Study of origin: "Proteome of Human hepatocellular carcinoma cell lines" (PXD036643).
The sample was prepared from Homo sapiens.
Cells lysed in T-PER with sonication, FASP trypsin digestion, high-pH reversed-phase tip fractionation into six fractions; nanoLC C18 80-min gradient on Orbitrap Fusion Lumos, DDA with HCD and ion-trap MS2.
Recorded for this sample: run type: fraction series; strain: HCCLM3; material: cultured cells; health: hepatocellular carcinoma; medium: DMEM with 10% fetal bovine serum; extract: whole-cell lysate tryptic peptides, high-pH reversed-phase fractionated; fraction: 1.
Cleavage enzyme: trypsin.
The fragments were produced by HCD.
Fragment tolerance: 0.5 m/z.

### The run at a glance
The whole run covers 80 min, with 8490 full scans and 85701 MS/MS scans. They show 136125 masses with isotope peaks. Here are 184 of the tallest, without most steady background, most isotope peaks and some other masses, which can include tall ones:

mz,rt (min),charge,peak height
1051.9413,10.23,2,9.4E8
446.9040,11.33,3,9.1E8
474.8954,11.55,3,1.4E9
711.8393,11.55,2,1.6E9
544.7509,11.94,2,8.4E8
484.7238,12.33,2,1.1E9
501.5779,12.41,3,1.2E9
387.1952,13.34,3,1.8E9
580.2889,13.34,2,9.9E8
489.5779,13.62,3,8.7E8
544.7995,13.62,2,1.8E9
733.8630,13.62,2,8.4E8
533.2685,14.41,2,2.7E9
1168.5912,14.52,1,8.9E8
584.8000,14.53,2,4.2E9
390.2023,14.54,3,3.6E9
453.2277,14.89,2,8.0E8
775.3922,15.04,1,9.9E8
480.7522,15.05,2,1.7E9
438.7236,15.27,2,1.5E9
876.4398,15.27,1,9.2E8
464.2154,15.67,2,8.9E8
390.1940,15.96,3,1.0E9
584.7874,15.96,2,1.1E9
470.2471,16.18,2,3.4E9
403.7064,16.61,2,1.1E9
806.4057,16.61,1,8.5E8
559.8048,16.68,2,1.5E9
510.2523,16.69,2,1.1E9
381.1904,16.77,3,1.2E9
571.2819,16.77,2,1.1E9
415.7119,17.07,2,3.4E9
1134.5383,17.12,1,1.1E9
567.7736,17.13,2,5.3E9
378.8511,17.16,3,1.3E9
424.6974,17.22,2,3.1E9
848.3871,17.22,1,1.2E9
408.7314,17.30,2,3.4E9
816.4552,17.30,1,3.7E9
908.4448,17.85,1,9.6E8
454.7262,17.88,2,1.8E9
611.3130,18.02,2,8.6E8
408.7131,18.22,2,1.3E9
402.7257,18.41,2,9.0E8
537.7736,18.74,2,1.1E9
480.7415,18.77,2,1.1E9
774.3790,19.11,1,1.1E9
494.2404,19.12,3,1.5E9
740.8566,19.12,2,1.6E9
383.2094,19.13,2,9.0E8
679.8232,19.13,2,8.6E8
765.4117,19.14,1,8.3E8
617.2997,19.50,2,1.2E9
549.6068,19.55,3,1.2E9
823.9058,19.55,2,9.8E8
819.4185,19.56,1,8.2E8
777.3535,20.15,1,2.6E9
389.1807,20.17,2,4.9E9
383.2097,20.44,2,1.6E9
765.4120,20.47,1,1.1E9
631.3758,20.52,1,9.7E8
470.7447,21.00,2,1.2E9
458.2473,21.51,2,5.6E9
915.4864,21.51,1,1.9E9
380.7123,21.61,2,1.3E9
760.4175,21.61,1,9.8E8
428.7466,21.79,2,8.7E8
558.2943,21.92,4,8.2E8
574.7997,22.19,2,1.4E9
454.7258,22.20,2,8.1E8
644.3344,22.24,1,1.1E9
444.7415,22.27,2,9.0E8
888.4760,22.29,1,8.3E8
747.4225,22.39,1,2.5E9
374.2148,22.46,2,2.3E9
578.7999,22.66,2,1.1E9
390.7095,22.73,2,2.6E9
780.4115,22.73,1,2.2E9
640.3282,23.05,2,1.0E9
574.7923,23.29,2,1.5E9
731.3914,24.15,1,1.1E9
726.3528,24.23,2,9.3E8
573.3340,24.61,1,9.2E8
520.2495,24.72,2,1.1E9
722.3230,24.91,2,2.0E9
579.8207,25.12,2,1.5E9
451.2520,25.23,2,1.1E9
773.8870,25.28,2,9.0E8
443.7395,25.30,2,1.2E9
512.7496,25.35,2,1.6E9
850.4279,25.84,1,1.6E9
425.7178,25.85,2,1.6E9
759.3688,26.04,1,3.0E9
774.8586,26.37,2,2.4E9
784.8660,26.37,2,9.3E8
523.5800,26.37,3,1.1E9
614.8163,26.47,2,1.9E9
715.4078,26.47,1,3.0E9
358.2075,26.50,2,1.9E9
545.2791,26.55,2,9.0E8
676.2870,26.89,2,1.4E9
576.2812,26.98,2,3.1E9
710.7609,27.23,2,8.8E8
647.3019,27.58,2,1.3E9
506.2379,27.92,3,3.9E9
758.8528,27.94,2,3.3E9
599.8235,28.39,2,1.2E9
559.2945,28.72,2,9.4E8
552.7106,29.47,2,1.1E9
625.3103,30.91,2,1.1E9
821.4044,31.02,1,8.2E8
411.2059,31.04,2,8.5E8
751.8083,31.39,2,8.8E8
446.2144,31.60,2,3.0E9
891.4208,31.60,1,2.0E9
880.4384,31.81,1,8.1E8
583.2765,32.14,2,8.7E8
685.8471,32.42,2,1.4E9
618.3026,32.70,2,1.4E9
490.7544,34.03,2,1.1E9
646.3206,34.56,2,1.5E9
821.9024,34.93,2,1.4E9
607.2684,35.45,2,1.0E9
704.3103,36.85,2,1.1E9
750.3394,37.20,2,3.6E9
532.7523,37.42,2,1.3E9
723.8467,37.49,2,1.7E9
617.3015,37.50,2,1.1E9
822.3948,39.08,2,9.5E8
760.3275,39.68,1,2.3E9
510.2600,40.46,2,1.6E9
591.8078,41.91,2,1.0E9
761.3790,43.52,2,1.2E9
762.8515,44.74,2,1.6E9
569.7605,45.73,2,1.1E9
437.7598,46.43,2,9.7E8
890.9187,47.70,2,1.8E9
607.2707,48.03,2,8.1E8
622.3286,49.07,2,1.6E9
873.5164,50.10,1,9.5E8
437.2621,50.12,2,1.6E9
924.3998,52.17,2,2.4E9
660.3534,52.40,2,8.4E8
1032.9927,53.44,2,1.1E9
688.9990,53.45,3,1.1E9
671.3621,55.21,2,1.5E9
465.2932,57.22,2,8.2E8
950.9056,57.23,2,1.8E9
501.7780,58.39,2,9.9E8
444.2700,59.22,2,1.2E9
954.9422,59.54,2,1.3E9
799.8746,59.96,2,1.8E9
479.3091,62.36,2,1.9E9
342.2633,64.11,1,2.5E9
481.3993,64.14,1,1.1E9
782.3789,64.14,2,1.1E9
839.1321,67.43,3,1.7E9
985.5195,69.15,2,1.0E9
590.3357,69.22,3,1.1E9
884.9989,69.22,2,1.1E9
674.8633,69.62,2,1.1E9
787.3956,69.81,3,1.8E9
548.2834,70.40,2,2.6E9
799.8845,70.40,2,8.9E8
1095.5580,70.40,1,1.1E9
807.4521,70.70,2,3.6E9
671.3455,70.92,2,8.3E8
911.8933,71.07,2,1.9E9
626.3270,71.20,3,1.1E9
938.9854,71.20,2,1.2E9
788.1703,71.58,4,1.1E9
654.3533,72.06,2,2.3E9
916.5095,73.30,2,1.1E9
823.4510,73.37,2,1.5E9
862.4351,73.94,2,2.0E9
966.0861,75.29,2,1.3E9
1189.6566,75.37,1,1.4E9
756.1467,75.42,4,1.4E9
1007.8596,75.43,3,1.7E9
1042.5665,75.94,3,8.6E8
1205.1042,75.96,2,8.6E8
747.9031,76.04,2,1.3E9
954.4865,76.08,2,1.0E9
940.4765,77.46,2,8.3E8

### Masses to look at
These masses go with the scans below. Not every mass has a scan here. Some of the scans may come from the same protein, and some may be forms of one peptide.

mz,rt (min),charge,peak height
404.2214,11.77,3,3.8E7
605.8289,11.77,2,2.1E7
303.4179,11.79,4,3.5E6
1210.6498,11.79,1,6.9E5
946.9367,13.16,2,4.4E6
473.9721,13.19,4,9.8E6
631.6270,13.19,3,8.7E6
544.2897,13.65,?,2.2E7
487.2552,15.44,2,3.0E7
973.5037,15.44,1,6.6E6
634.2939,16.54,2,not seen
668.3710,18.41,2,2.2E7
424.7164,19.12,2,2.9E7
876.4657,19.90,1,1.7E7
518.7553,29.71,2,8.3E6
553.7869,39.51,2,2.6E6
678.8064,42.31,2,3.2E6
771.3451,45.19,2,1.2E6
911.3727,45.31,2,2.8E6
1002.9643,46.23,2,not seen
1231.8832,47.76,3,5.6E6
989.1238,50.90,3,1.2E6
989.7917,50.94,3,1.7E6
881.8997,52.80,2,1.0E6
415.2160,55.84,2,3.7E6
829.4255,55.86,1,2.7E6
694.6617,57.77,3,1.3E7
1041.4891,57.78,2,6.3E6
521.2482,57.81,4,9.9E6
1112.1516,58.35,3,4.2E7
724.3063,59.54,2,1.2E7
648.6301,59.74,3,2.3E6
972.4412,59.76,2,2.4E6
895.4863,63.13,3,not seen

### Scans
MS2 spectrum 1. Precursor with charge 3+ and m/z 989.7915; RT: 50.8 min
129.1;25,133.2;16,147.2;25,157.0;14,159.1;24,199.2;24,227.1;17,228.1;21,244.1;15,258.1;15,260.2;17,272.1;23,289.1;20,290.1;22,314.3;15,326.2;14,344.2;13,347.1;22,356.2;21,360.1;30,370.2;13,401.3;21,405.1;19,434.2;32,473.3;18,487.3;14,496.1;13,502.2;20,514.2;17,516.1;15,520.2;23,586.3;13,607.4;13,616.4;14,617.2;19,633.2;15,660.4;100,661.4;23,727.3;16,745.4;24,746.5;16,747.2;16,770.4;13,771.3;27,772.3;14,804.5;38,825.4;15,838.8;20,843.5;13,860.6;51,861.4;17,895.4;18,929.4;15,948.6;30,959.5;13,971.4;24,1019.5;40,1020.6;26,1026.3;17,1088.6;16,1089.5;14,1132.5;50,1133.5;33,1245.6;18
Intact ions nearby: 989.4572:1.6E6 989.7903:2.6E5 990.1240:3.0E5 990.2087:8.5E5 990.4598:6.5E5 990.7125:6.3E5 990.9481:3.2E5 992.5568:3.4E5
Assignment: KKTEEEDVEC(cam)EDDLILAC(cam)QPESSLK via the M+2 peak [high]
What each peak is: 129.1 [y1-H2O or b2++], 147.2 [y1], 244.1 [b4++], 260.2 [y2], 347.1 [y3], 434.2 [y4], 487.3 [b4], 616.4 [b5], 660.4 [y6], 661.4 [y6 13C], 727.3 [b6-H2O], 745.4 [b6], 747.2 [b12++], 770.4 [y7-H2O], 771.3 [y7-NH3], 772.3 [y7-NH3 13C], 804.5 [b13++], 843.5 [b7-NH3], 860.6 [b14++ or b7], 948.6 [y8], 959.5 [b8], 1019.5 [y9], 1020.6 [y9 13C], 1088.6 [b9], 1132.5 [y10], 1133.5 [y10 13C], 1245.6 [y11]

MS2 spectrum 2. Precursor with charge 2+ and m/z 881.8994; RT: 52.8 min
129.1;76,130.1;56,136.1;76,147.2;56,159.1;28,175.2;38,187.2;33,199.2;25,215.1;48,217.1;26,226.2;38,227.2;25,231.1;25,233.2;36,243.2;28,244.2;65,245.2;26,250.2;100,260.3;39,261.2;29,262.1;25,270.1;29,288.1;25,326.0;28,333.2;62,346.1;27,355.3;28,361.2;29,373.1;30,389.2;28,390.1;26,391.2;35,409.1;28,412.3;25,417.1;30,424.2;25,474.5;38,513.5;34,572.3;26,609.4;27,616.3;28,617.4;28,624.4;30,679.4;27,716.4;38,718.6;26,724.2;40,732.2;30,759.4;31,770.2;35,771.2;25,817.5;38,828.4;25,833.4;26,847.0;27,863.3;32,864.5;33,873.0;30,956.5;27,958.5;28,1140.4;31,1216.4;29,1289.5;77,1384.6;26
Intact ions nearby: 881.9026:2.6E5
Assignment: unknown

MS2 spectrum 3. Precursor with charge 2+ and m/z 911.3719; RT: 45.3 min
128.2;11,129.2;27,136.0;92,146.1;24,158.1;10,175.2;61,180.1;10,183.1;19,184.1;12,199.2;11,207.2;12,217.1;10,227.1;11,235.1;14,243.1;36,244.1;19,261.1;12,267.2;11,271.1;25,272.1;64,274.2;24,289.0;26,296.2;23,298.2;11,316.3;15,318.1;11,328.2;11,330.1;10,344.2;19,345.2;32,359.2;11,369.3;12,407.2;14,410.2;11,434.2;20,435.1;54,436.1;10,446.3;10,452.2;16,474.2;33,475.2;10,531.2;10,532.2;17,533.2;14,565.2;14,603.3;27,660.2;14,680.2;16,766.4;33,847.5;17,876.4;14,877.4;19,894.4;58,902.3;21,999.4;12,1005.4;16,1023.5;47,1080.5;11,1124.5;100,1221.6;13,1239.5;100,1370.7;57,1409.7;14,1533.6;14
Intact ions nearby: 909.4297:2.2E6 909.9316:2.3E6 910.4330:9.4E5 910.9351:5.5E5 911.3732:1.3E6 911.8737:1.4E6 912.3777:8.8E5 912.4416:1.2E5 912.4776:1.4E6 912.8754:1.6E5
Assignment: QC(cam)YMDTEQYEEAVR [high]
What each peak is: 136.0 [imm. Y], 158.1 [y1-NH3], 175.2 [y1], 261.1 [a2], 271.1 [b2-H2O], 272.1 [b2-NH3], 274.2 [y2], 289.0 [b2], 328.2 [y3-NH3], 345.2 [y3], 434.2 [b3-H2O], 435.1 [b3-NH3], 436.1 [b3-NH3 13C], 452.2 [b3], 474.2 [y4], 475.2 [y4 13C], 565.2 [b4-H2O], 603.3 [y5], 680.2 [b5-H2O], 766.4 [y6], 847.5 [y13++], 876.4 [y7-H2O], 877.4 [y7-NH3], 894.4 [y7], 902.3 [prec-H2O++], 1023.5 [y8], 1124.5 [y9], 1239.5 [y10], 1370.7 [y11], 1533.6 [y12]

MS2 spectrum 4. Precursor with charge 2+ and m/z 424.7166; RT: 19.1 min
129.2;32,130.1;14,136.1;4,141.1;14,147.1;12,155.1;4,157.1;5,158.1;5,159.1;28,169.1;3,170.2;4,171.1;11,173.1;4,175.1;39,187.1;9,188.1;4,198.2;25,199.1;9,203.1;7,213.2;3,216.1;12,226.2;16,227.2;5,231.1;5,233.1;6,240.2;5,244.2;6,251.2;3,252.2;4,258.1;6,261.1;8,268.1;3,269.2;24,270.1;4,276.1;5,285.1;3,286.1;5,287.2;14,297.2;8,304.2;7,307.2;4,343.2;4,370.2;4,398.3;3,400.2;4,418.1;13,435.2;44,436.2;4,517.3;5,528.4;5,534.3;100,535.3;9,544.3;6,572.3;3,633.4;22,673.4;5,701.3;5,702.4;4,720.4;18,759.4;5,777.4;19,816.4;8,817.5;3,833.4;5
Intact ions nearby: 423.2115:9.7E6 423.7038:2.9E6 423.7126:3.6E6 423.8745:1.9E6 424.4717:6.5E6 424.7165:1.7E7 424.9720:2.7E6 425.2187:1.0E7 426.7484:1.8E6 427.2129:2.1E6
Assignment: AGSVVMER [high]
What each peak is: 129.2 [b2], 157.1 [y1-H2O], 175.1 [y1], 198.2 [b3-H2O], 216.1 [b3], 286.1 [y2-H2O], 287.2 [y2-NH3 or a4], 297.2 [b4-H2O], 304.2 [y2], 418.1 [y3-NH3], 435.2 [y3], 436.2 [y3 13C], 534.3 [y4], 535.3 [y4 13C], 633.4 [y5], 720.4 [y6], 759.4 [y7-H2O], 777.4 [y7]

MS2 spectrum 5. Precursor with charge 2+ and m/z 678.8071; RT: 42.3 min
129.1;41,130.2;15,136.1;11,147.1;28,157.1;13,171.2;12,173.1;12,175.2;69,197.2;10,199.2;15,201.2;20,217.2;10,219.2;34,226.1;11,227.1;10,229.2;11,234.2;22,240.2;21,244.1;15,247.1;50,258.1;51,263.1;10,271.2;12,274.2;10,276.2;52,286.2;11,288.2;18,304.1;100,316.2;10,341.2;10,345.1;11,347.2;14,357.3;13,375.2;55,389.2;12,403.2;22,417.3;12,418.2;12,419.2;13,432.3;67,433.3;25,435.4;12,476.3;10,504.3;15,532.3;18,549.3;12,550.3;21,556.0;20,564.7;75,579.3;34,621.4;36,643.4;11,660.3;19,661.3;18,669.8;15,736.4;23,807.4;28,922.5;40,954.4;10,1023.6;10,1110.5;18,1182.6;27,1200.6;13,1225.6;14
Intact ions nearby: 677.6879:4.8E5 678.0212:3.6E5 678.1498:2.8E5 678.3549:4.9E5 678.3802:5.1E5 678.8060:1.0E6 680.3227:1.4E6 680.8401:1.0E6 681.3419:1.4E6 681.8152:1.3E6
Assignment: MDSTN(deam)ADALYVR [high]
What each peak is: 136.1 [imm. Y], 157.1 [y1-H2O], 175.2 [y1], 219.2 [a2], 229.2 [b2-H2O], 247.1 [b2], 274.2 [y2], 316.2 [b3-H2O], 419.2 [y3-H2O], 532.3 [y4-H2O or b5-H2O], 550.3 [y4], 556.0 [y10++], 621.4 [y5], 669.8 [prec-H2O++], 736.4 [y6], 807.4 [y7], 922.5 [y8], 1023.6 [y9], 1110.5 [y10], 1182.6 [b11], 1225.6 [y11]

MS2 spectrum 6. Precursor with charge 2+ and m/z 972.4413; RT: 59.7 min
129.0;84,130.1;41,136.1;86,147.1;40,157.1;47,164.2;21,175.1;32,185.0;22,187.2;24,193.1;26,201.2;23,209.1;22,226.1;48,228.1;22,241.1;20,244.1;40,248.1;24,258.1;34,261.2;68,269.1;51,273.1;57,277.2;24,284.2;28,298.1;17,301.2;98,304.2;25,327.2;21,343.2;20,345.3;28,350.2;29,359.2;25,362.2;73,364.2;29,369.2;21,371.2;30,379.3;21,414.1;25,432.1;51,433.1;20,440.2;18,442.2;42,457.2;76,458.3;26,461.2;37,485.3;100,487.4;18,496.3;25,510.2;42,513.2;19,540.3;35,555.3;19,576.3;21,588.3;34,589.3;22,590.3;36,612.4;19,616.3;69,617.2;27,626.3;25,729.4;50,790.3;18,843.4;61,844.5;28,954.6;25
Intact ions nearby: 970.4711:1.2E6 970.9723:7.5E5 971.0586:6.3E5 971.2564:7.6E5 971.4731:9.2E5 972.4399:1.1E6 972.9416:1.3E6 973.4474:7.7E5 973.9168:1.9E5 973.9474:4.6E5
Assignment: AIYHMLNMC(cam)SFDVTNK [high]
What each peak is: 129.0 [y1-H2O], 136.1 [imm. Y], 147.1 [y1], 157.1 [a2], 185.0 [b2], 261.2 [y2], 362.2 [y3], 457.2 [a4], 461.2 [y4], 485.3 [b4], 576.3 [y5], 588.3 [a5], 616.3 [b5], 617.2 [b5 13C], 729.4 [b6], 843.4 [b7], 844.5 [b7 13C]

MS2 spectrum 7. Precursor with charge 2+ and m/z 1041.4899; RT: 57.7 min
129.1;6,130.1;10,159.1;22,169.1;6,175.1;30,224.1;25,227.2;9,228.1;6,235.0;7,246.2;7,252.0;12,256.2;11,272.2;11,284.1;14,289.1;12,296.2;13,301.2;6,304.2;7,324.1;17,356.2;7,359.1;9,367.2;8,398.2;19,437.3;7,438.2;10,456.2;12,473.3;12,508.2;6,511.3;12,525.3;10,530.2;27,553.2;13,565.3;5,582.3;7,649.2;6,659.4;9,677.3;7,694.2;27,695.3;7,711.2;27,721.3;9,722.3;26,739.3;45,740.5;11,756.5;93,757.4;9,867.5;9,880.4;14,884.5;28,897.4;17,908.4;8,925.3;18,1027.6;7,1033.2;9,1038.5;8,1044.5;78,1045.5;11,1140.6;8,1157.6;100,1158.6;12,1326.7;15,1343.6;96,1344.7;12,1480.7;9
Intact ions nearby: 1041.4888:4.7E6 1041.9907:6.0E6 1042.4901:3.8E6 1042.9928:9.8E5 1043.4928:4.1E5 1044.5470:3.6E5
Assignment: WGEDNHWIC(cam)KPWNLAR [high]
What each peak is: 175.1 [y1], 246.2 [y2], 356.2 [b3-NH3], 359.1 [y3], 456.2 [y4-NH3], 473.3 [y4], 659.4 [y5], 711.2 [a6], 721.3 [b6-H2O], 722.3 [b6-NH3], 739.3 [b6], 740.5 [b6 13C], 756.5 [y6], 757.4 [y6 13C], 867.5 [y7-NH3], 884.5 [y7], 897.4 [a7], 908.4 [b7-NH3], 925.3 [b7], 1027.6 [y8-NH3], 1038.5 [b8], 1044.5 [y8], 1045.5 [y8 13C], 1140.6 [y9-NH3], 1157.6 [y9], 1158.6 [y9 13C], 1326.7 [y10-NH3 or b10], 1343.6 [y10], 1344.7 [y10 13C], 1480.7 [y11]

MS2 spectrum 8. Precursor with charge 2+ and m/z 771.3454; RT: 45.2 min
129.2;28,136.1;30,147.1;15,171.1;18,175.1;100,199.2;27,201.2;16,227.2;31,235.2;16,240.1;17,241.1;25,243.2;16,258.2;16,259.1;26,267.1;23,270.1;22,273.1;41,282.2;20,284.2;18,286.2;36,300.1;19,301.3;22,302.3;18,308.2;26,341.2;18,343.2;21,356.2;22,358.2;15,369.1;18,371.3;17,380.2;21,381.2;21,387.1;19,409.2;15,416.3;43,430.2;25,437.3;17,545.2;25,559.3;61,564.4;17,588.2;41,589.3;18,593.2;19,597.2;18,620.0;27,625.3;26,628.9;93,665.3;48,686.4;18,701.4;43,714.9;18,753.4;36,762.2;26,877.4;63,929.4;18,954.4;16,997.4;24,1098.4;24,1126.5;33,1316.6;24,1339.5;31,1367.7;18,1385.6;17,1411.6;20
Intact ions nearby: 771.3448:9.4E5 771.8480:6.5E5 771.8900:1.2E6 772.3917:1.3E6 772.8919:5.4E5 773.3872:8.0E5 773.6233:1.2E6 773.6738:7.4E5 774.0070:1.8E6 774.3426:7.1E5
Assignment: IGDELDSNMELQR with a sodium ion in place of a proton (+21.982 Da); the site is not settled [fairly high]
What each peak is: 171.1 [b2], 175.1 [y1], 258.2 [a3], 286.2 [b3], 409.2 [a4], 416.3 [y3], 437.3 [b4], 545.2 [y4], 628.9 [y10++], 665.3 [b6], 686.4 [y11++], 714.9 [y12++], 762.2 [prec-H2O++], 877.4 [y7], 997.4 [b9], 1126.5 [b10], 1367.7 [b12], 1411.6 [y12-NH3]

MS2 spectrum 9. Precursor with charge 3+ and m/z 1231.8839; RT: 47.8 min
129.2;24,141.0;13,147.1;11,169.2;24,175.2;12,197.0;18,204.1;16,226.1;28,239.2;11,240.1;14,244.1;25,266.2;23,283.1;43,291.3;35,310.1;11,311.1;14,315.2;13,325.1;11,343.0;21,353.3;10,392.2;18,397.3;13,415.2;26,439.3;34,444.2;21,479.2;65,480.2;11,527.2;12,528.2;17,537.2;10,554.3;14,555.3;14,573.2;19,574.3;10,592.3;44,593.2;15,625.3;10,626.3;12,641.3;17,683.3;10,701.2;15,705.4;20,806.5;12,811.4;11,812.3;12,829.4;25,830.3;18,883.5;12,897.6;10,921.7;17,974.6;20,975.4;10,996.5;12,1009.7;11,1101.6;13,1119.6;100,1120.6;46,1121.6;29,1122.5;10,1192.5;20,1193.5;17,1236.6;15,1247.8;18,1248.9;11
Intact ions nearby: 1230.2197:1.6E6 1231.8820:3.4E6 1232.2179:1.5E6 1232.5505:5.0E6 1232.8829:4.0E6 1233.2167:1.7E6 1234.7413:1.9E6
Assignment: SSS(ph)VNPVLEETHEGEAPGC(cam)EEQKPTSEILSTSGK [medium] / SS(ph)SVNPVLEETHEGEAPGC(cam)EEQKPTSEILSTSGK [very low] / S(ph)SSVNPVLEETHEGEAPGC(cam)EEQKPTSEILSTSGK [very low]
The fragments leave the site open.
What each peak is (best match): 147.1 [y1], 175.2 [b2], 204.1 [y2], 240.1 [y5++], 244.1 [b3-H3PO4], 291.3 [y3], 353.3 [y7++], 392.2 [y4], 479.2 [y5], 480.2 [y5 13C], 537.2 [b5-H2O], 554.3 [b6-H3PO4], 555.3 [b5], 592.3 [y6], 593.2 [y6 13C], 705.4 [y7], 897.6 [y16++], 974.6 [y18++], 1101.6 [y11-H2O or b30+++], 1119.6 [y11], 1120.6 [y11 13C], 1247.8 [y12], 1248.9 [y12 13C]

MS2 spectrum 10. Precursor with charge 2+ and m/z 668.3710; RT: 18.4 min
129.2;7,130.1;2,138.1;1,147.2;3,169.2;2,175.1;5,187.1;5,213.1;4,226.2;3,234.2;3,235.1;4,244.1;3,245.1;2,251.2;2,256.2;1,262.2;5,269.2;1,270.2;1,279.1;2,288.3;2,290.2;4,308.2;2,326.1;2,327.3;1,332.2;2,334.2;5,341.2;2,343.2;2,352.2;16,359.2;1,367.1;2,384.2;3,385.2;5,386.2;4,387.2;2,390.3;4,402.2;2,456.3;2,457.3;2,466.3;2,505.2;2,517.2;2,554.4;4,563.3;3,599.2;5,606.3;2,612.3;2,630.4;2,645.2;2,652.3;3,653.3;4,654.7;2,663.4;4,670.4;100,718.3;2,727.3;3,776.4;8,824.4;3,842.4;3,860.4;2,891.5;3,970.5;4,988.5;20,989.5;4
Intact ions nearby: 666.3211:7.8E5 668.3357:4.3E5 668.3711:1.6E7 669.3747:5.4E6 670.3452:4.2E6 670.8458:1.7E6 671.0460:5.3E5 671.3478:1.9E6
Assignment: VSTVPVSGPSHLR [low] / KIQM(ox)AALSEISK via the M+1 peak [very low]
Different peptides fit this precursor.
What each peak is (best match): 169.2 [b2-H2O], 175.1 [y1], 187.1 [b2], 652.3 [b7-H2O], 670.4 [b7], 727.3 [b8], 824.4 [b9]

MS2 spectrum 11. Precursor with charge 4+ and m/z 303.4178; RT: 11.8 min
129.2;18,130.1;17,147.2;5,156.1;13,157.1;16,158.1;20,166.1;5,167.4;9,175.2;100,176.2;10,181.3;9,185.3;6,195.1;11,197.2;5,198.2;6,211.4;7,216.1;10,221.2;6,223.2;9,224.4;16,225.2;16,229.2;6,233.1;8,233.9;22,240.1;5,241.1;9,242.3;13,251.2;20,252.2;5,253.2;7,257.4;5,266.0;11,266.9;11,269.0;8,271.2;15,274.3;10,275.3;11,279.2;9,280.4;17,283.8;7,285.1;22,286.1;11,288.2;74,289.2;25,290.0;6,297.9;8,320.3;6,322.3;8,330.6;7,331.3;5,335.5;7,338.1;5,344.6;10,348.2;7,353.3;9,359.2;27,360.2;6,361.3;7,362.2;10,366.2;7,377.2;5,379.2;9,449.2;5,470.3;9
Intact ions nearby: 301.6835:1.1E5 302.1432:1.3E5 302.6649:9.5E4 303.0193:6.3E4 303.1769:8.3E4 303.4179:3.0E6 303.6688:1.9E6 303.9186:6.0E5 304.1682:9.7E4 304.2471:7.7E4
Assignment: KIHSQEEALR [high]
What each peak is: 175.2 [y1], 233.9 [b4++], 242.3 [b2], 288.2 [y2], 359.2 [y3], 360.2 [y3 13C], 362.2 [b6++ or b3-NH3], 379.2 [b3]

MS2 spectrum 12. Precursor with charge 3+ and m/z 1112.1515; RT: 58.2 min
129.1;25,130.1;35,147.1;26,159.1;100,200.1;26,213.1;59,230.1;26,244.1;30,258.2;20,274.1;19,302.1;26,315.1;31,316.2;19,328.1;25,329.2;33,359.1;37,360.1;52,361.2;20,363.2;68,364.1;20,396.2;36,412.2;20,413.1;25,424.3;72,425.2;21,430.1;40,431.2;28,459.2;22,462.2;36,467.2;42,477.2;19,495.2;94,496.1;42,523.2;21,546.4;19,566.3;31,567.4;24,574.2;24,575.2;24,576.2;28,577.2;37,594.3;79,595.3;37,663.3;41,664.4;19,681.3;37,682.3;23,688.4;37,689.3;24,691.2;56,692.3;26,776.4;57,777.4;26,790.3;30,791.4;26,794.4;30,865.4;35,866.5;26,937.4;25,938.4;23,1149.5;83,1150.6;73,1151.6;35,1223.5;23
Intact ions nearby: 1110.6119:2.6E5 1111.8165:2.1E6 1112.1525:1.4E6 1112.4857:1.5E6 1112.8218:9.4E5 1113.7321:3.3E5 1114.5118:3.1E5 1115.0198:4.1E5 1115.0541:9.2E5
Assignment: no reliable match

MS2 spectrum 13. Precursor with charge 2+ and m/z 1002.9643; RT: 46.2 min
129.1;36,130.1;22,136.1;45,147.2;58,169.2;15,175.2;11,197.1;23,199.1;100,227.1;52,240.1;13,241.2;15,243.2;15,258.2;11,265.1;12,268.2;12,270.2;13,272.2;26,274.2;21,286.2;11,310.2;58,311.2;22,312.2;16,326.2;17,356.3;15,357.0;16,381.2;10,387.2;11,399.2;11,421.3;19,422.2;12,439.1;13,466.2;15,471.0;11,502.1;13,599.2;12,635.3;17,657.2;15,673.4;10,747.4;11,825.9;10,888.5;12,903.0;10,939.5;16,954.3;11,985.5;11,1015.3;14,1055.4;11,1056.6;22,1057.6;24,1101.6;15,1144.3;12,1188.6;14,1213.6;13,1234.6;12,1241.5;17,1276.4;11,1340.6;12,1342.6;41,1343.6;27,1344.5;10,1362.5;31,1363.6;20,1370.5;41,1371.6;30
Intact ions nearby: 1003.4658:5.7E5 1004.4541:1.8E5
Assignment: LLESSLSSSEGEEPVEYK, carrying a sodium ion in place of a proton (+21.982 Da) at an undetermined site [fairly high]
What each peak is: 129.1 [y1-H2O], 136.1 [imm. Y], 147.2 [y1], 199.1 [a2], 227.1 [b2], 310.2 [y2], 356.3 [b3], 439.1 [y3], 635.3 [y5], 1055.4 [b10], 1101.6 [y9], 1188.6 [y10], 1213.6 [a12], 1241.5 [b12], 1342.6 [a13], 1362.5 [y12], 1363.6 [y12 13C], 1370.5 [b13], 1371.6 [b13 13C]

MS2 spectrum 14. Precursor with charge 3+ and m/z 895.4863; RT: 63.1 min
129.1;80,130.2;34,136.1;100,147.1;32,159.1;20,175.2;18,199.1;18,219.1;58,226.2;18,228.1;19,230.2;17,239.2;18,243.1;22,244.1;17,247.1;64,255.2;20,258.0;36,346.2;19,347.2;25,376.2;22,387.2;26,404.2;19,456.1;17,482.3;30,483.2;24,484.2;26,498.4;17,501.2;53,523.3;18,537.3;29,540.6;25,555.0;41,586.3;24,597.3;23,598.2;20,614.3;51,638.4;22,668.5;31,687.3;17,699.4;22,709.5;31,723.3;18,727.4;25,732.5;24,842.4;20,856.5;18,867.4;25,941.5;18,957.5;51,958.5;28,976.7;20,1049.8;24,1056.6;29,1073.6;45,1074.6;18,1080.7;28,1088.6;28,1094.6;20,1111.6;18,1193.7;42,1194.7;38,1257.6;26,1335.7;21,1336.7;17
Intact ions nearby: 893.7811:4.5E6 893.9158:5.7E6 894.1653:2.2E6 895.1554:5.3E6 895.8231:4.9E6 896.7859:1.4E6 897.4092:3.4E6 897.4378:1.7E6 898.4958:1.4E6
Assignment: KLSQERPGVLLNQFPC(cam)ENLLTVK via the M+1 peak [low] / KLSQERPGVLLN(deam)QFPC(cam)ENLLTVK [very low]
What each peak is (best match): 129.1 [y1-H2O], 147.1 [y1], 228.1 [y2-H2O], 347.2 [y3], 498.4 [b9++], 537.3 [y9++], 555.0 [b10++], 586.3 [b5], 668.5 [b12++], 687.3 [y6], 976.7 [y8], 1049.8 [y18++], 1073.6 [y9], 1074.6 [y9 13C], 1080.7 [a10], 1335.7 [b12], 1336.7 [b12 13C]

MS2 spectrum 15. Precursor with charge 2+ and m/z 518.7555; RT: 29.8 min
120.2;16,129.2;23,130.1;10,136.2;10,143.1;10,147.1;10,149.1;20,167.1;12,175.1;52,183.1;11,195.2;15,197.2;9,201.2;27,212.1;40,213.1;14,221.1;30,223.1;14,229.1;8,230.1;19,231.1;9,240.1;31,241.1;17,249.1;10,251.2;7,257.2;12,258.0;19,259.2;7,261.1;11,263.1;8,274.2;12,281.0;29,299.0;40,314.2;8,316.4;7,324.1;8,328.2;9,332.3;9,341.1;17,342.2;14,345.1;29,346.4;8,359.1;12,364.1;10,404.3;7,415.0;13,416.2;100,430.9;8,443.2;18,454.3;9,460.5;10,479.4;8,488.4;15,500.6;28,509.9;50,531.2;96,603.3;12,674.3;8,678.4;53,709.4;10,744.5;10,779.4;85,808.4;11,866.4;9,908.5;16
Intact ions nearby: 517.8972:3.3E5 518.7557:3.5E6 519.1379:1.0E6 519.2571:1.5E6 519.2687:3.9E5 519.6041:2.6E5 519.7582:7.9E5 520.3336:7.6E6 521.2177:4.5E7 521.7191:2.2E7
Assignment: QETFDAAVR [high]
What each peak is: 175.1 [y1], 230.1 [a2], 240.1 [b2-H2O], 258.0 [b2], 274.2 [y2], 328.2 [y3-NH3], 341.1 [b3-H2O], 345.1 [y3], 359.1 [b3], 416.2 [y4], 509.9 [prec-H2O++], 531.2 [y5], 674.3 [b6-H2O], 678.4 [y6], 779.4 [y7], 908.5 [y8]

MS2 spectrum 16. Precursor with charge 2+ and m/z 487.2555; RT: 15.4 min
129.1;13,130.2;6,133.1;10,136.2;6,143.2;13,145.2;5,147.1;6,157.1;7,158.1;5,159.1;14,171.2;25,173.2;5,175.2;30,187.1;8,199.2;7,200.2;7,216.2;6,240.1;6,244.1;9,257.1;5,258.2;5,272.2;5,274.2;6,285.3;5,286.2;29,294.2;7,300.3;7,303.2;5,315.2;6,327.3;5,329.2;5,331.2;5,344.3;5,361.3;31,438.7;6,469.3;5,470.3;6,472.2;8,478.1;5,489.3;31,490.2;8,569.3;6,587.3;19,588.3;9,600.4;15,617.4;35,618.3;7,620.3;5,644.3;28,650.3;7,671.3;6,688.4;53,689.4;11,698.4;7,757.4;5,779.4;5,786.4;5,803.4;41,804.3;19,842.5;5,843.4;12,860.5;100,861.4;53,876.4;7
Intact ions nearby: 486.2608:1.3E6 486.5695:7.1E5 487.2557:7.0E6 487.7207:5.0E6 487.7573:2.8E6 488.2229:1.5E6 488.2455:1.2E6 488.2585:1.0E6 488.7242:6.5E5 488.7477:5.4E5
Assignment: LGDAQQSVR [high]
What each peak is: 143.2 [a2], 157.1 [y1-H2O], 171.2 [b2], 175.2 [y1], 257.1 [y2-NH3], 274.2 [y2], 286.2 [b3], 329.2 [a4], 344.3 [y3-NH3], 361.3 [y3], 472.2 [y4-NH3], 489.3 [y4], 490.2 [y4 13C], 600.4 [y5-NH3], 617.4 [y5], 618.3 [y5 13C], 671.3 [y6-NH3], 688.4 [y6], 689.4 [y6 13C], 786.4 [y7-NH3], 803.4 [y7], 804.3 [y7 13C], 842.5 [y8-H2O], 843.4 [y8-NH3], 860.5 [y8], 861.4 [y8 13C]

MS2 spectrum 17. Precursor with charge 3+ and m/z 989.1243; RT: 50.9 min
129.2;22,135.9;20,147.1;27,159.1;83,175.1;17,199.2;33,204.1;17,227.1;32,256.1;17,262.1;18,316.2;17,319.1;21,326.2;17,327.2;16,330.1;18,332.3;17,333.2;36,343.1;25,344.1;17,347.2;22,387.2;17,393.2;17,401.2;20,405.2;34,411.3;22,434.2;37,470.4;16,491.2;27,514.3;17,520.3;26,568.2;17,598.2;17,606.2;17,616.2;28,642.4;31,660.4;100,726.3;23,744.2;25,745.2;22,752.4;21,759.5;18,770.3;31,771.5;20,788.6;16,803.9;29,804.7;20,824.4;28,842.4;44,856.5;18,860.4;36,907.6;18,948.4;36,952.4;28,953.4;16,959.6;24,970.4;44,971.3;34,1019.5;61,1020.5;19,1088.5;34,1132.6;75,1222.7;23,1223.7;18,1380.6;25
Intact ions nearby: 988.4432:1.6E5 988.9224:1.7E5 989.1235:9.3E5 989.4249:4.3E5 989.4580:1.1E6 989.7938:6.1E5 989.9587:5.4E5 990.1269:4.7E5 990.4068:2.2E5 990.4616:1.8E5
Assignment: KKTEEEDVEC(cam)EDDLILAC(cam)QPESSLK [high]
What each peak is: 129.2 [b2++ or y1-H2O], 147.1 [y1], 347.2 [y3], 434.2 [y4], 616.2 [b5], 642.4 [y6-H2O], 660.4 [y6], 804.7 [b13++], 842.4 [b7-H2O], 860.4 [b7], 948.4 [y8], 959.6 [b8], 1019.5 [y9], 1020.5 [y9 13C], 1088.5 [b9], 1132.6 [y10]

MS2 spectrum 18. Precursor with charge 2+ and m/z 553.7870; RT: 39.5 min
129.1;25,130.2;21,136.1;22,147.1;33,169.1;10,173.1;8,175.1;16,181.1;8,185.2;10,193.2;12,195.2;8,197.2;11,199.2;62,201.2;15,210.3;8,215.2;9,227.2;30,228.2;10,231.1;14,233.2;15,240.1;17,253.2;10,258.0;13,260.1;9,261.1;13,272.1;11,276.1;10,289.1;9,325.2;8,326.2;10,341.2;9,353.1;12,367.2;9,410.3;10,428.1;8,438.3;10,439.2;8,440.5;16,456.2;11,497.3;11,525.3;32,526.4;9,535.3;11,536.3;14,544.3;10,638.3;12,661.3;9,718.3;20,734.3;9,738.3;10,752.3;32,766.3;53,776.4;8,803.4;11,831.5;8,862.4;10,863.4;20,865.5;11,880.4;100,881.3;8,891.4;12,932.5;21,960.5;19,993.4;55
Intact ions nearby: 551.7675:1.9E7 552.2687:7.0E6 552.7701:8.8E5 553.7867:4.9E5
Assignment: ILNPEEIEK plus a sodium ion in place of a proton (+21.982 Da), site not determined [fairly high]
What each peak is: 129.1 [y1-H2O], 147.1 [y1], 199.2 [a2], 227.2 [b2], 276.1 [y2], 341.2 [b3], 438.3 [b4], 497.3 [y8++], 718.3 [b6], 766.3 [y6], 803.4 [a7], 831.5 [b7], 862.4 [y7-H2O], 880.4 [y7], 881.3 [y7 13C], 932.5 [a8], 960.5 [b8], 993.4 [y8]

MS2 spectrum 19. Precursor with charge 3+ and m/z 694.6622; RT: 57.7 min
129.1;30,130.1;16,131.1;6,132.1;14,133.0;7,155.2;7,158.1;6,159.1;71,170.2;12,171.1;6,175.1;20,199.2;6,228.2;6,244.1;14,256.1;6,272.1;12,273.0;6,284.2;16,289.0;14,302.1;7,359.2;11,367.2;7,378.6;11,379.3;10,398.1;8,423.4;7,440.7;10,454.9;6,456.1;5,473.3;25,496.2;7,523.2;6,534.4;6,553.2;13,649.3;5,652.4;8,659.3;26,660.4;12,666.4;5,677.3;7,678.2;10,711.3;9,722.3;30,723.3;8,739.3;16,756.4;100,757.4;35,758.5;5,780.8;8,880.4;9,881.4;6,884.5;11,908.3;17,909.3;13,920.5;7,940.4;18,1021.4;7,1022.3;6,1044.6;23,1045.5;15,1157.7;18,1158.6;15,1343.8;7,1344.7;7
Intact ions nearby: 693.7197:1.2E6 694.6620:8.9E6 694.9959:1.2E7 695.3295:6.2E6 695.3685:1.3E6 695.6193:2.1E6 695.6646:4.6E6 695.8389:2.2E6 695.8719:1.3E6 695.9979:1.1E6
The same neutral mass as scan 7, at another charge and at about the same time. Shared peaks include scan 7's y3, y4, y5, y6, y7, y8, y9 and y10.
Assignment: WGEDNHWIC(cam)KPWNLAR [high]
What each peak is: 158.1 [y1-NH3], 159.1 [imm. W], 175.1 [y1], 228.2 [y2-H2O], 244.1 [b2], 359.2 [y3], 473.3 [y4], 659.3 [y5], 660.4 [y5 13C], 711.3 [a6], 722.3 [b6-NH3], 723.3 [b6-NH3 13C], 739.3 [b6], 756.4 [y6], 757.4 [y6 13C], 884.5 [y7], 908.3 [b7-NH3], 1021.4 [b8-NH3], 1022.3 [b8-NH3 13C], 1044.6 [y8], 1045.5 [y8 13C], 1157.7 [y9], 1158.6 [y9 13C], 1343.8 [y10], 1344.7 [y10 13C]

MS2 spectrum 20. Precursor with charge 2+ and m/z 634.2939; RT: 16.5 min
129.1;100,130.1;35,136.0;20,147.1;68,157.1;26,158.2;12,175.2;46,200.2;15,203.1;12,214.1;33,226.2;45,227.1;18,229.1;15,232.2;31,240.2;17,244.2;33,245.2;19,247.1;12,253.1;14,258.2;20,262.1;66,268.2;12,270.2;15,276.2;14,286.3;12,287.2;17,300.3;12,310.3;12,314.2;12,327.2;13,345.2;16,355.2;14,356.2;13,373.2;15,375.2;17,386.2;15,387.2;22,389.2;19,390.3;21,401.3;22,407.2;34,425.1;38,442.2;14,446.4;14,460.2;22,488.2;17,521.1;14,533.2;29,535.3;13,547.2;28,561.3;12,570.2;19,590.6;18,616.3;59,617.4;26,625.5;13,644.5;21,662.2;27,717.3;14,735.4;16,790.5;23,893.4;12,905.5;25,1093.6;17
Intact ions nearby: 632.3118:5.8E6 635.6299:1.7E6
Assignment: SSGMDKESALDK [high]
What each peak is: 129.1 [y1-H2O], 147.1 [y1 or a2], 157.1 [b2-H2O], 175.2 [b2], 214.1 [b3-H2O], 232.2 [b3], 244.2 [y2-H2O], 262.1 [y2], 345.2 [b4-H2O], 375.2 [y3], 446.4 [y4], 460.2 [b5-H2O], 533.2 [y5], 625.5 [prec-H2O++], 662.2 [y6], 717.3 [b7-H2O], 735.4 [b7], 790.5 [y7], 893.4 [b9], 905.5 [y8], 1093.6 [y10]

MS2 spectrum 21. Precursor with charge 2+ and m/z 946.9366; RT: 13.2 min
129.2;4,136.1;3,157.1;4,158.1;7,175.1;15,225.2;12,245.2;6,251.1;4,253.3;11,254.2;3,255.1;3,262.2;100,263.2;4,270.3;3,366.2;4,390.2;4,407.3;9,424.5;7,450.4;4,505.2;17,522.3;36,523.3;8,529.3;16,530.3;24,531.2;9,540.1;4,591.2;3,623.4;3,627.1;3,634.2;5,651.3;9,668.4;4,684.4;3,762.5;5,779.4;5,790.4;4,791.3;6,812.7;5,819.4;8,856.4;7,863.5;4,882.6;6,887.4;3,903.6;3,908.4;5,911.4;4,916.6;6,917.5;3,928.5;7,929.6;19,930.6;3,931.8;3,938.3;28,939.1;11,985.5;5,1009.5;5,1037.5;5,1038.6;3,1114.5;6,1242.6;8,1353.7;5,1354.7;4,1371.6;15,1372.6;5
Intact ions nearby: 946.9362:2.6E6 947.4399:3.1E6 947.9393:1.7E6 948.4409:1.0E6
Assignment: RLHDEKEETAGSYDSR [high]
What each peak is: 129.2 [a1], 136.1 [imm. Y], 157.1 [y1-H2O], 158.1 [y1-NH3], 175.1 [y1], 245.2 [y2-NH3], 253.3 [b2-NH3], 262.2 [y2], 270.3 [b2], 390.2 [b3-NH3], 407.3 [b3], 505.2 [b4-NH3], 522.3 [b4], 523.3 [b4 13C], 540.1 [y4], 623.4 [a5], 634.2 [b5-NH3], 651.3 [b5], 684.4 [y6], 762.5 [b6-NH3], 779.4 [b6], 856.4 [y8], 908.4 [b7], 985.5 [y9], 1037.5 [b8], 1038.6 [b8 13C], 1114.5 [y10], 1242.6 [y11], 1371.6 [y12], 1372.6 [y12 13C]

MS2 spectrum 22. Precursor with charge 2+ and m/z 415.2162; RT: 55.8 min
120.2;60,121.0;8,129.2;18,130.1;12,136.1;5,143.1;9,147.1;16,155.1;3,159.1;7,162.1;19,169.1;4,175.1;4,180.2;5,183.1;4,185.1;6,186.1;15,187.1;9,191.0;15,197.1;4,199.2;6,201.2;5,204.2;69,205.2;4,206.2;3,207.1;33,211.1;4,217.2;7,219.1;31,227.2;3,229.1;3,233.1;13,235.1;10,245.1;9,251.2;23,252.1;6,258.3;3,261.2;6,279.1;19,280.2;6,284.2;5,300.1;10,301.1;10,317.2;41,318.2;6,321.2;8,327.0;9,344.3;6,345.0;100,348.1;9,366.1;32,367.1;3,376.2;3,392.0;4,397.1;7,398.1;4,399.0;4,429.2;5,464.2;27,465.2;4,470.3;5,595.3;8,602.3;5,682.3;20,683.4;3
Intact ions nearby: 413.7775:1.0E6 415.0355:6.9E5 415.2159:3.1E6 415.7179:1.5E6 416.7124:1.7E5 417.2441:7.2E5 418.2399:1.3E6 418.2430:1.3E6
Assignment: FSMFLGK [high]
What each peak is: 129.2 [y1-H2O], 147.1 [y1], 186.1 [y2-H2O], 204.2 [y2], 207.1 [a2], 217.2 [b2-H2O], 233.1 [y4++], 235.1 [b2], 317.2 [y3], 348.1 [b3-H2O], 366.1 [b3], 367.1 [b3 13C], 464.2 [y4], 465.2 [y4 13C], 595.3 [y5], 682.3 [y6]

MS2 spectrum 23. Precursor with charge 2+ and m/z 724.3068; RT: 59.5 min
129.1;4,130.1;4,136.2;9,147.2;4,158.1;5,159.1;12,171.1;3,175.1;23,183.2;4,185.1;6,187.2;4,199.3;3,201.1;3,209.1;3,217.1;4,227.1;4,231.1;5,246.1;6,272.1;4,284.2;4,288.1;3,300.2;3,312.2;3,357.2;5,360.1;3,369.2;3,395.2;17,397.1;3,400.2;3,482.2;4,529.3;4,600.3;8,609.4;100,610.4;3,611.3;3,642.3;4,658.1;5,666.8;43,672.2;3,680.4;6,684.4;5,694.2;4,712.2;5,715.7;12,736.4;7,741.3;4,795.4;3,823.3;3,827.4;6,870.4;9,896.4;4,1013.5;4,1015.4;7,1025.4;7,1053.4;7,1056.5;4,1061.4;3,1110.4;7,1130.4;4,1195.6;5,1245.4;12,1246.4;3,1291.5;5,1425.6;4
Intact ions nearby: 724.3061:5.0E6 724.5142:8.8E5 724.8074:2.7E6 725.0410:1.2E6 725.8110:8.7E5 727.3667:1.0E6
Assignment: no peptide assigned

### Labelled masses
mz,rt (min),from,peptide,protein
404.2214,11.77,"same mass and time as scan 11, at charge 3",KIHSQEEALR,PDXK
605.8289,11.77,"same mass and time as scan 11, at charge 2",KIHSQEEALR,PDXK
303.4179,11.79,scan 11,KIHSQEEALR,PDXK
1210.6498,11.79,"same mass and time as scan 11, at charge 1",KIHSQEEALR,PDXK
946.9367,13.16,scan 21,RLHDEKEETAGSYDSR,DIAPH1
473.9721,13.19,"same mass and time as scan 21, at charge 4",RLHDEKEETAGSYDSR,DIAPH1
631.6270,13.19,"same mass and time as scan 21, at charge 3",RLHDEKEETAGSYDSR,DIAPH1
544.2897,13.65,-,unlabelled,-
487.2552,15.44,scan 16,LGDAQQSVR,DNAJC7
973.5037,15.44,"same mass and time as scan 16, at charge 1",LGDAQQSVR,DNAJC7
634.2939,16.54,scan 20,SSGMDKESALDK,ZNF148
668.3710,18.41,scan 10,VSTVPVSGPSHLR (only a guess),"DDAH2, if the peptide is right"
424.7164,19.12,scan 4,AGSVVMER,PDXK
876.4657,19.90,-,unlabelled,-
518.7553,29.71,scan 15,QETFDAAVR,ARMC6
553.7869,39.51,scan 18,ILNPEEIEK + a sodium ion in place of a proton (+21.982 Da) (site open),PSMA7
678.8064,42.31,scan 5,MDSTN(deam)ADALYVR,DNAJC7
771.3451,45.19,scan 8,"IGDELDSNMELQR and a sodium ion in place of a proton (+21.982 Da), position not fixed by the fragments",BAX
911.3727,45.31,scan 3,QC(cam)YMDTEQYEEAVR,DNAJC7
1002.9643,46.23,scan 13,"LLESSLSSSEGEEPVEYK plus a sodium ion in place of a proton (+21.982 Da), site not determined",ITGA5
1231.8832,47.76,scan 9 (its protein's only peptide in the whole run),SSS(ph)VNPVLEETHEGEAPGC(cam)EEQKPTSEILSTSGK (site uncertain),SLC19A3 (rests on one peptide)
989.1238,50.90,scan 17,KKTEEEDVEC(cam)EDDLILAC(cam)QPESSLK,IMPACT
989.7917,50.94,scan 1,KKTEEEDVEC(cam)EDDLILAC(cam)QPESSLK via the M+2 peak,IMPACT
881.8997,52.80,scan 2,unlabelled,-
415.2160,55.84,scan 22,FSMFLGK,GSTM3
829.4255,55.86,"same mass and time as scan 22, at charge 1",FSMFLGK,GSTM3
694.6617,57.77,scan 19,WGEDNHWIC(cam)KPWNLAR,TTLL12
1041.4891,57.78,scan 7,WGEDNHWIC(cam)KPWNLAR,TTLL12
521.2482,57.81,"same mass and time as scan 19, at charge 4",WGEDNHWIC(cam)KPWNLAR,TTLL12
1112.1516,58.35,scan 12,unlabelled,-
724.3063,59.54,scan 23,unlabelled,-
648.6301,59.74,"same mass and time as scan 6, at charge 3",AIYHMLNMC(cam)SFDVTNK,ATP6V0A2
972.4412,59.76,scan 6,AIYHMLNMC(cam)SFDVTNK,ATP6V0A2
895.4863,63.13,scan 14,KLSQERPGVLLNQFPC(cam)ENLLTVK via the M+1 peak (uncertain),"TTLL12, if the peptide is right"

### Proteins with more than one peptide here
- Scans 3, 5 and 16: 3 peptides of DnaJ homolog subfamily C member 7 (DNAJC7, Q99615). These scans cover residues 82-90, 205-216 and 336-349 of its 494 residues.
- Scans 4 and 11: 2 peptides of Pyridoxal kinase (PDXK, O00764). These scans cover residues 161-170 and 211-218 of its 312 residues.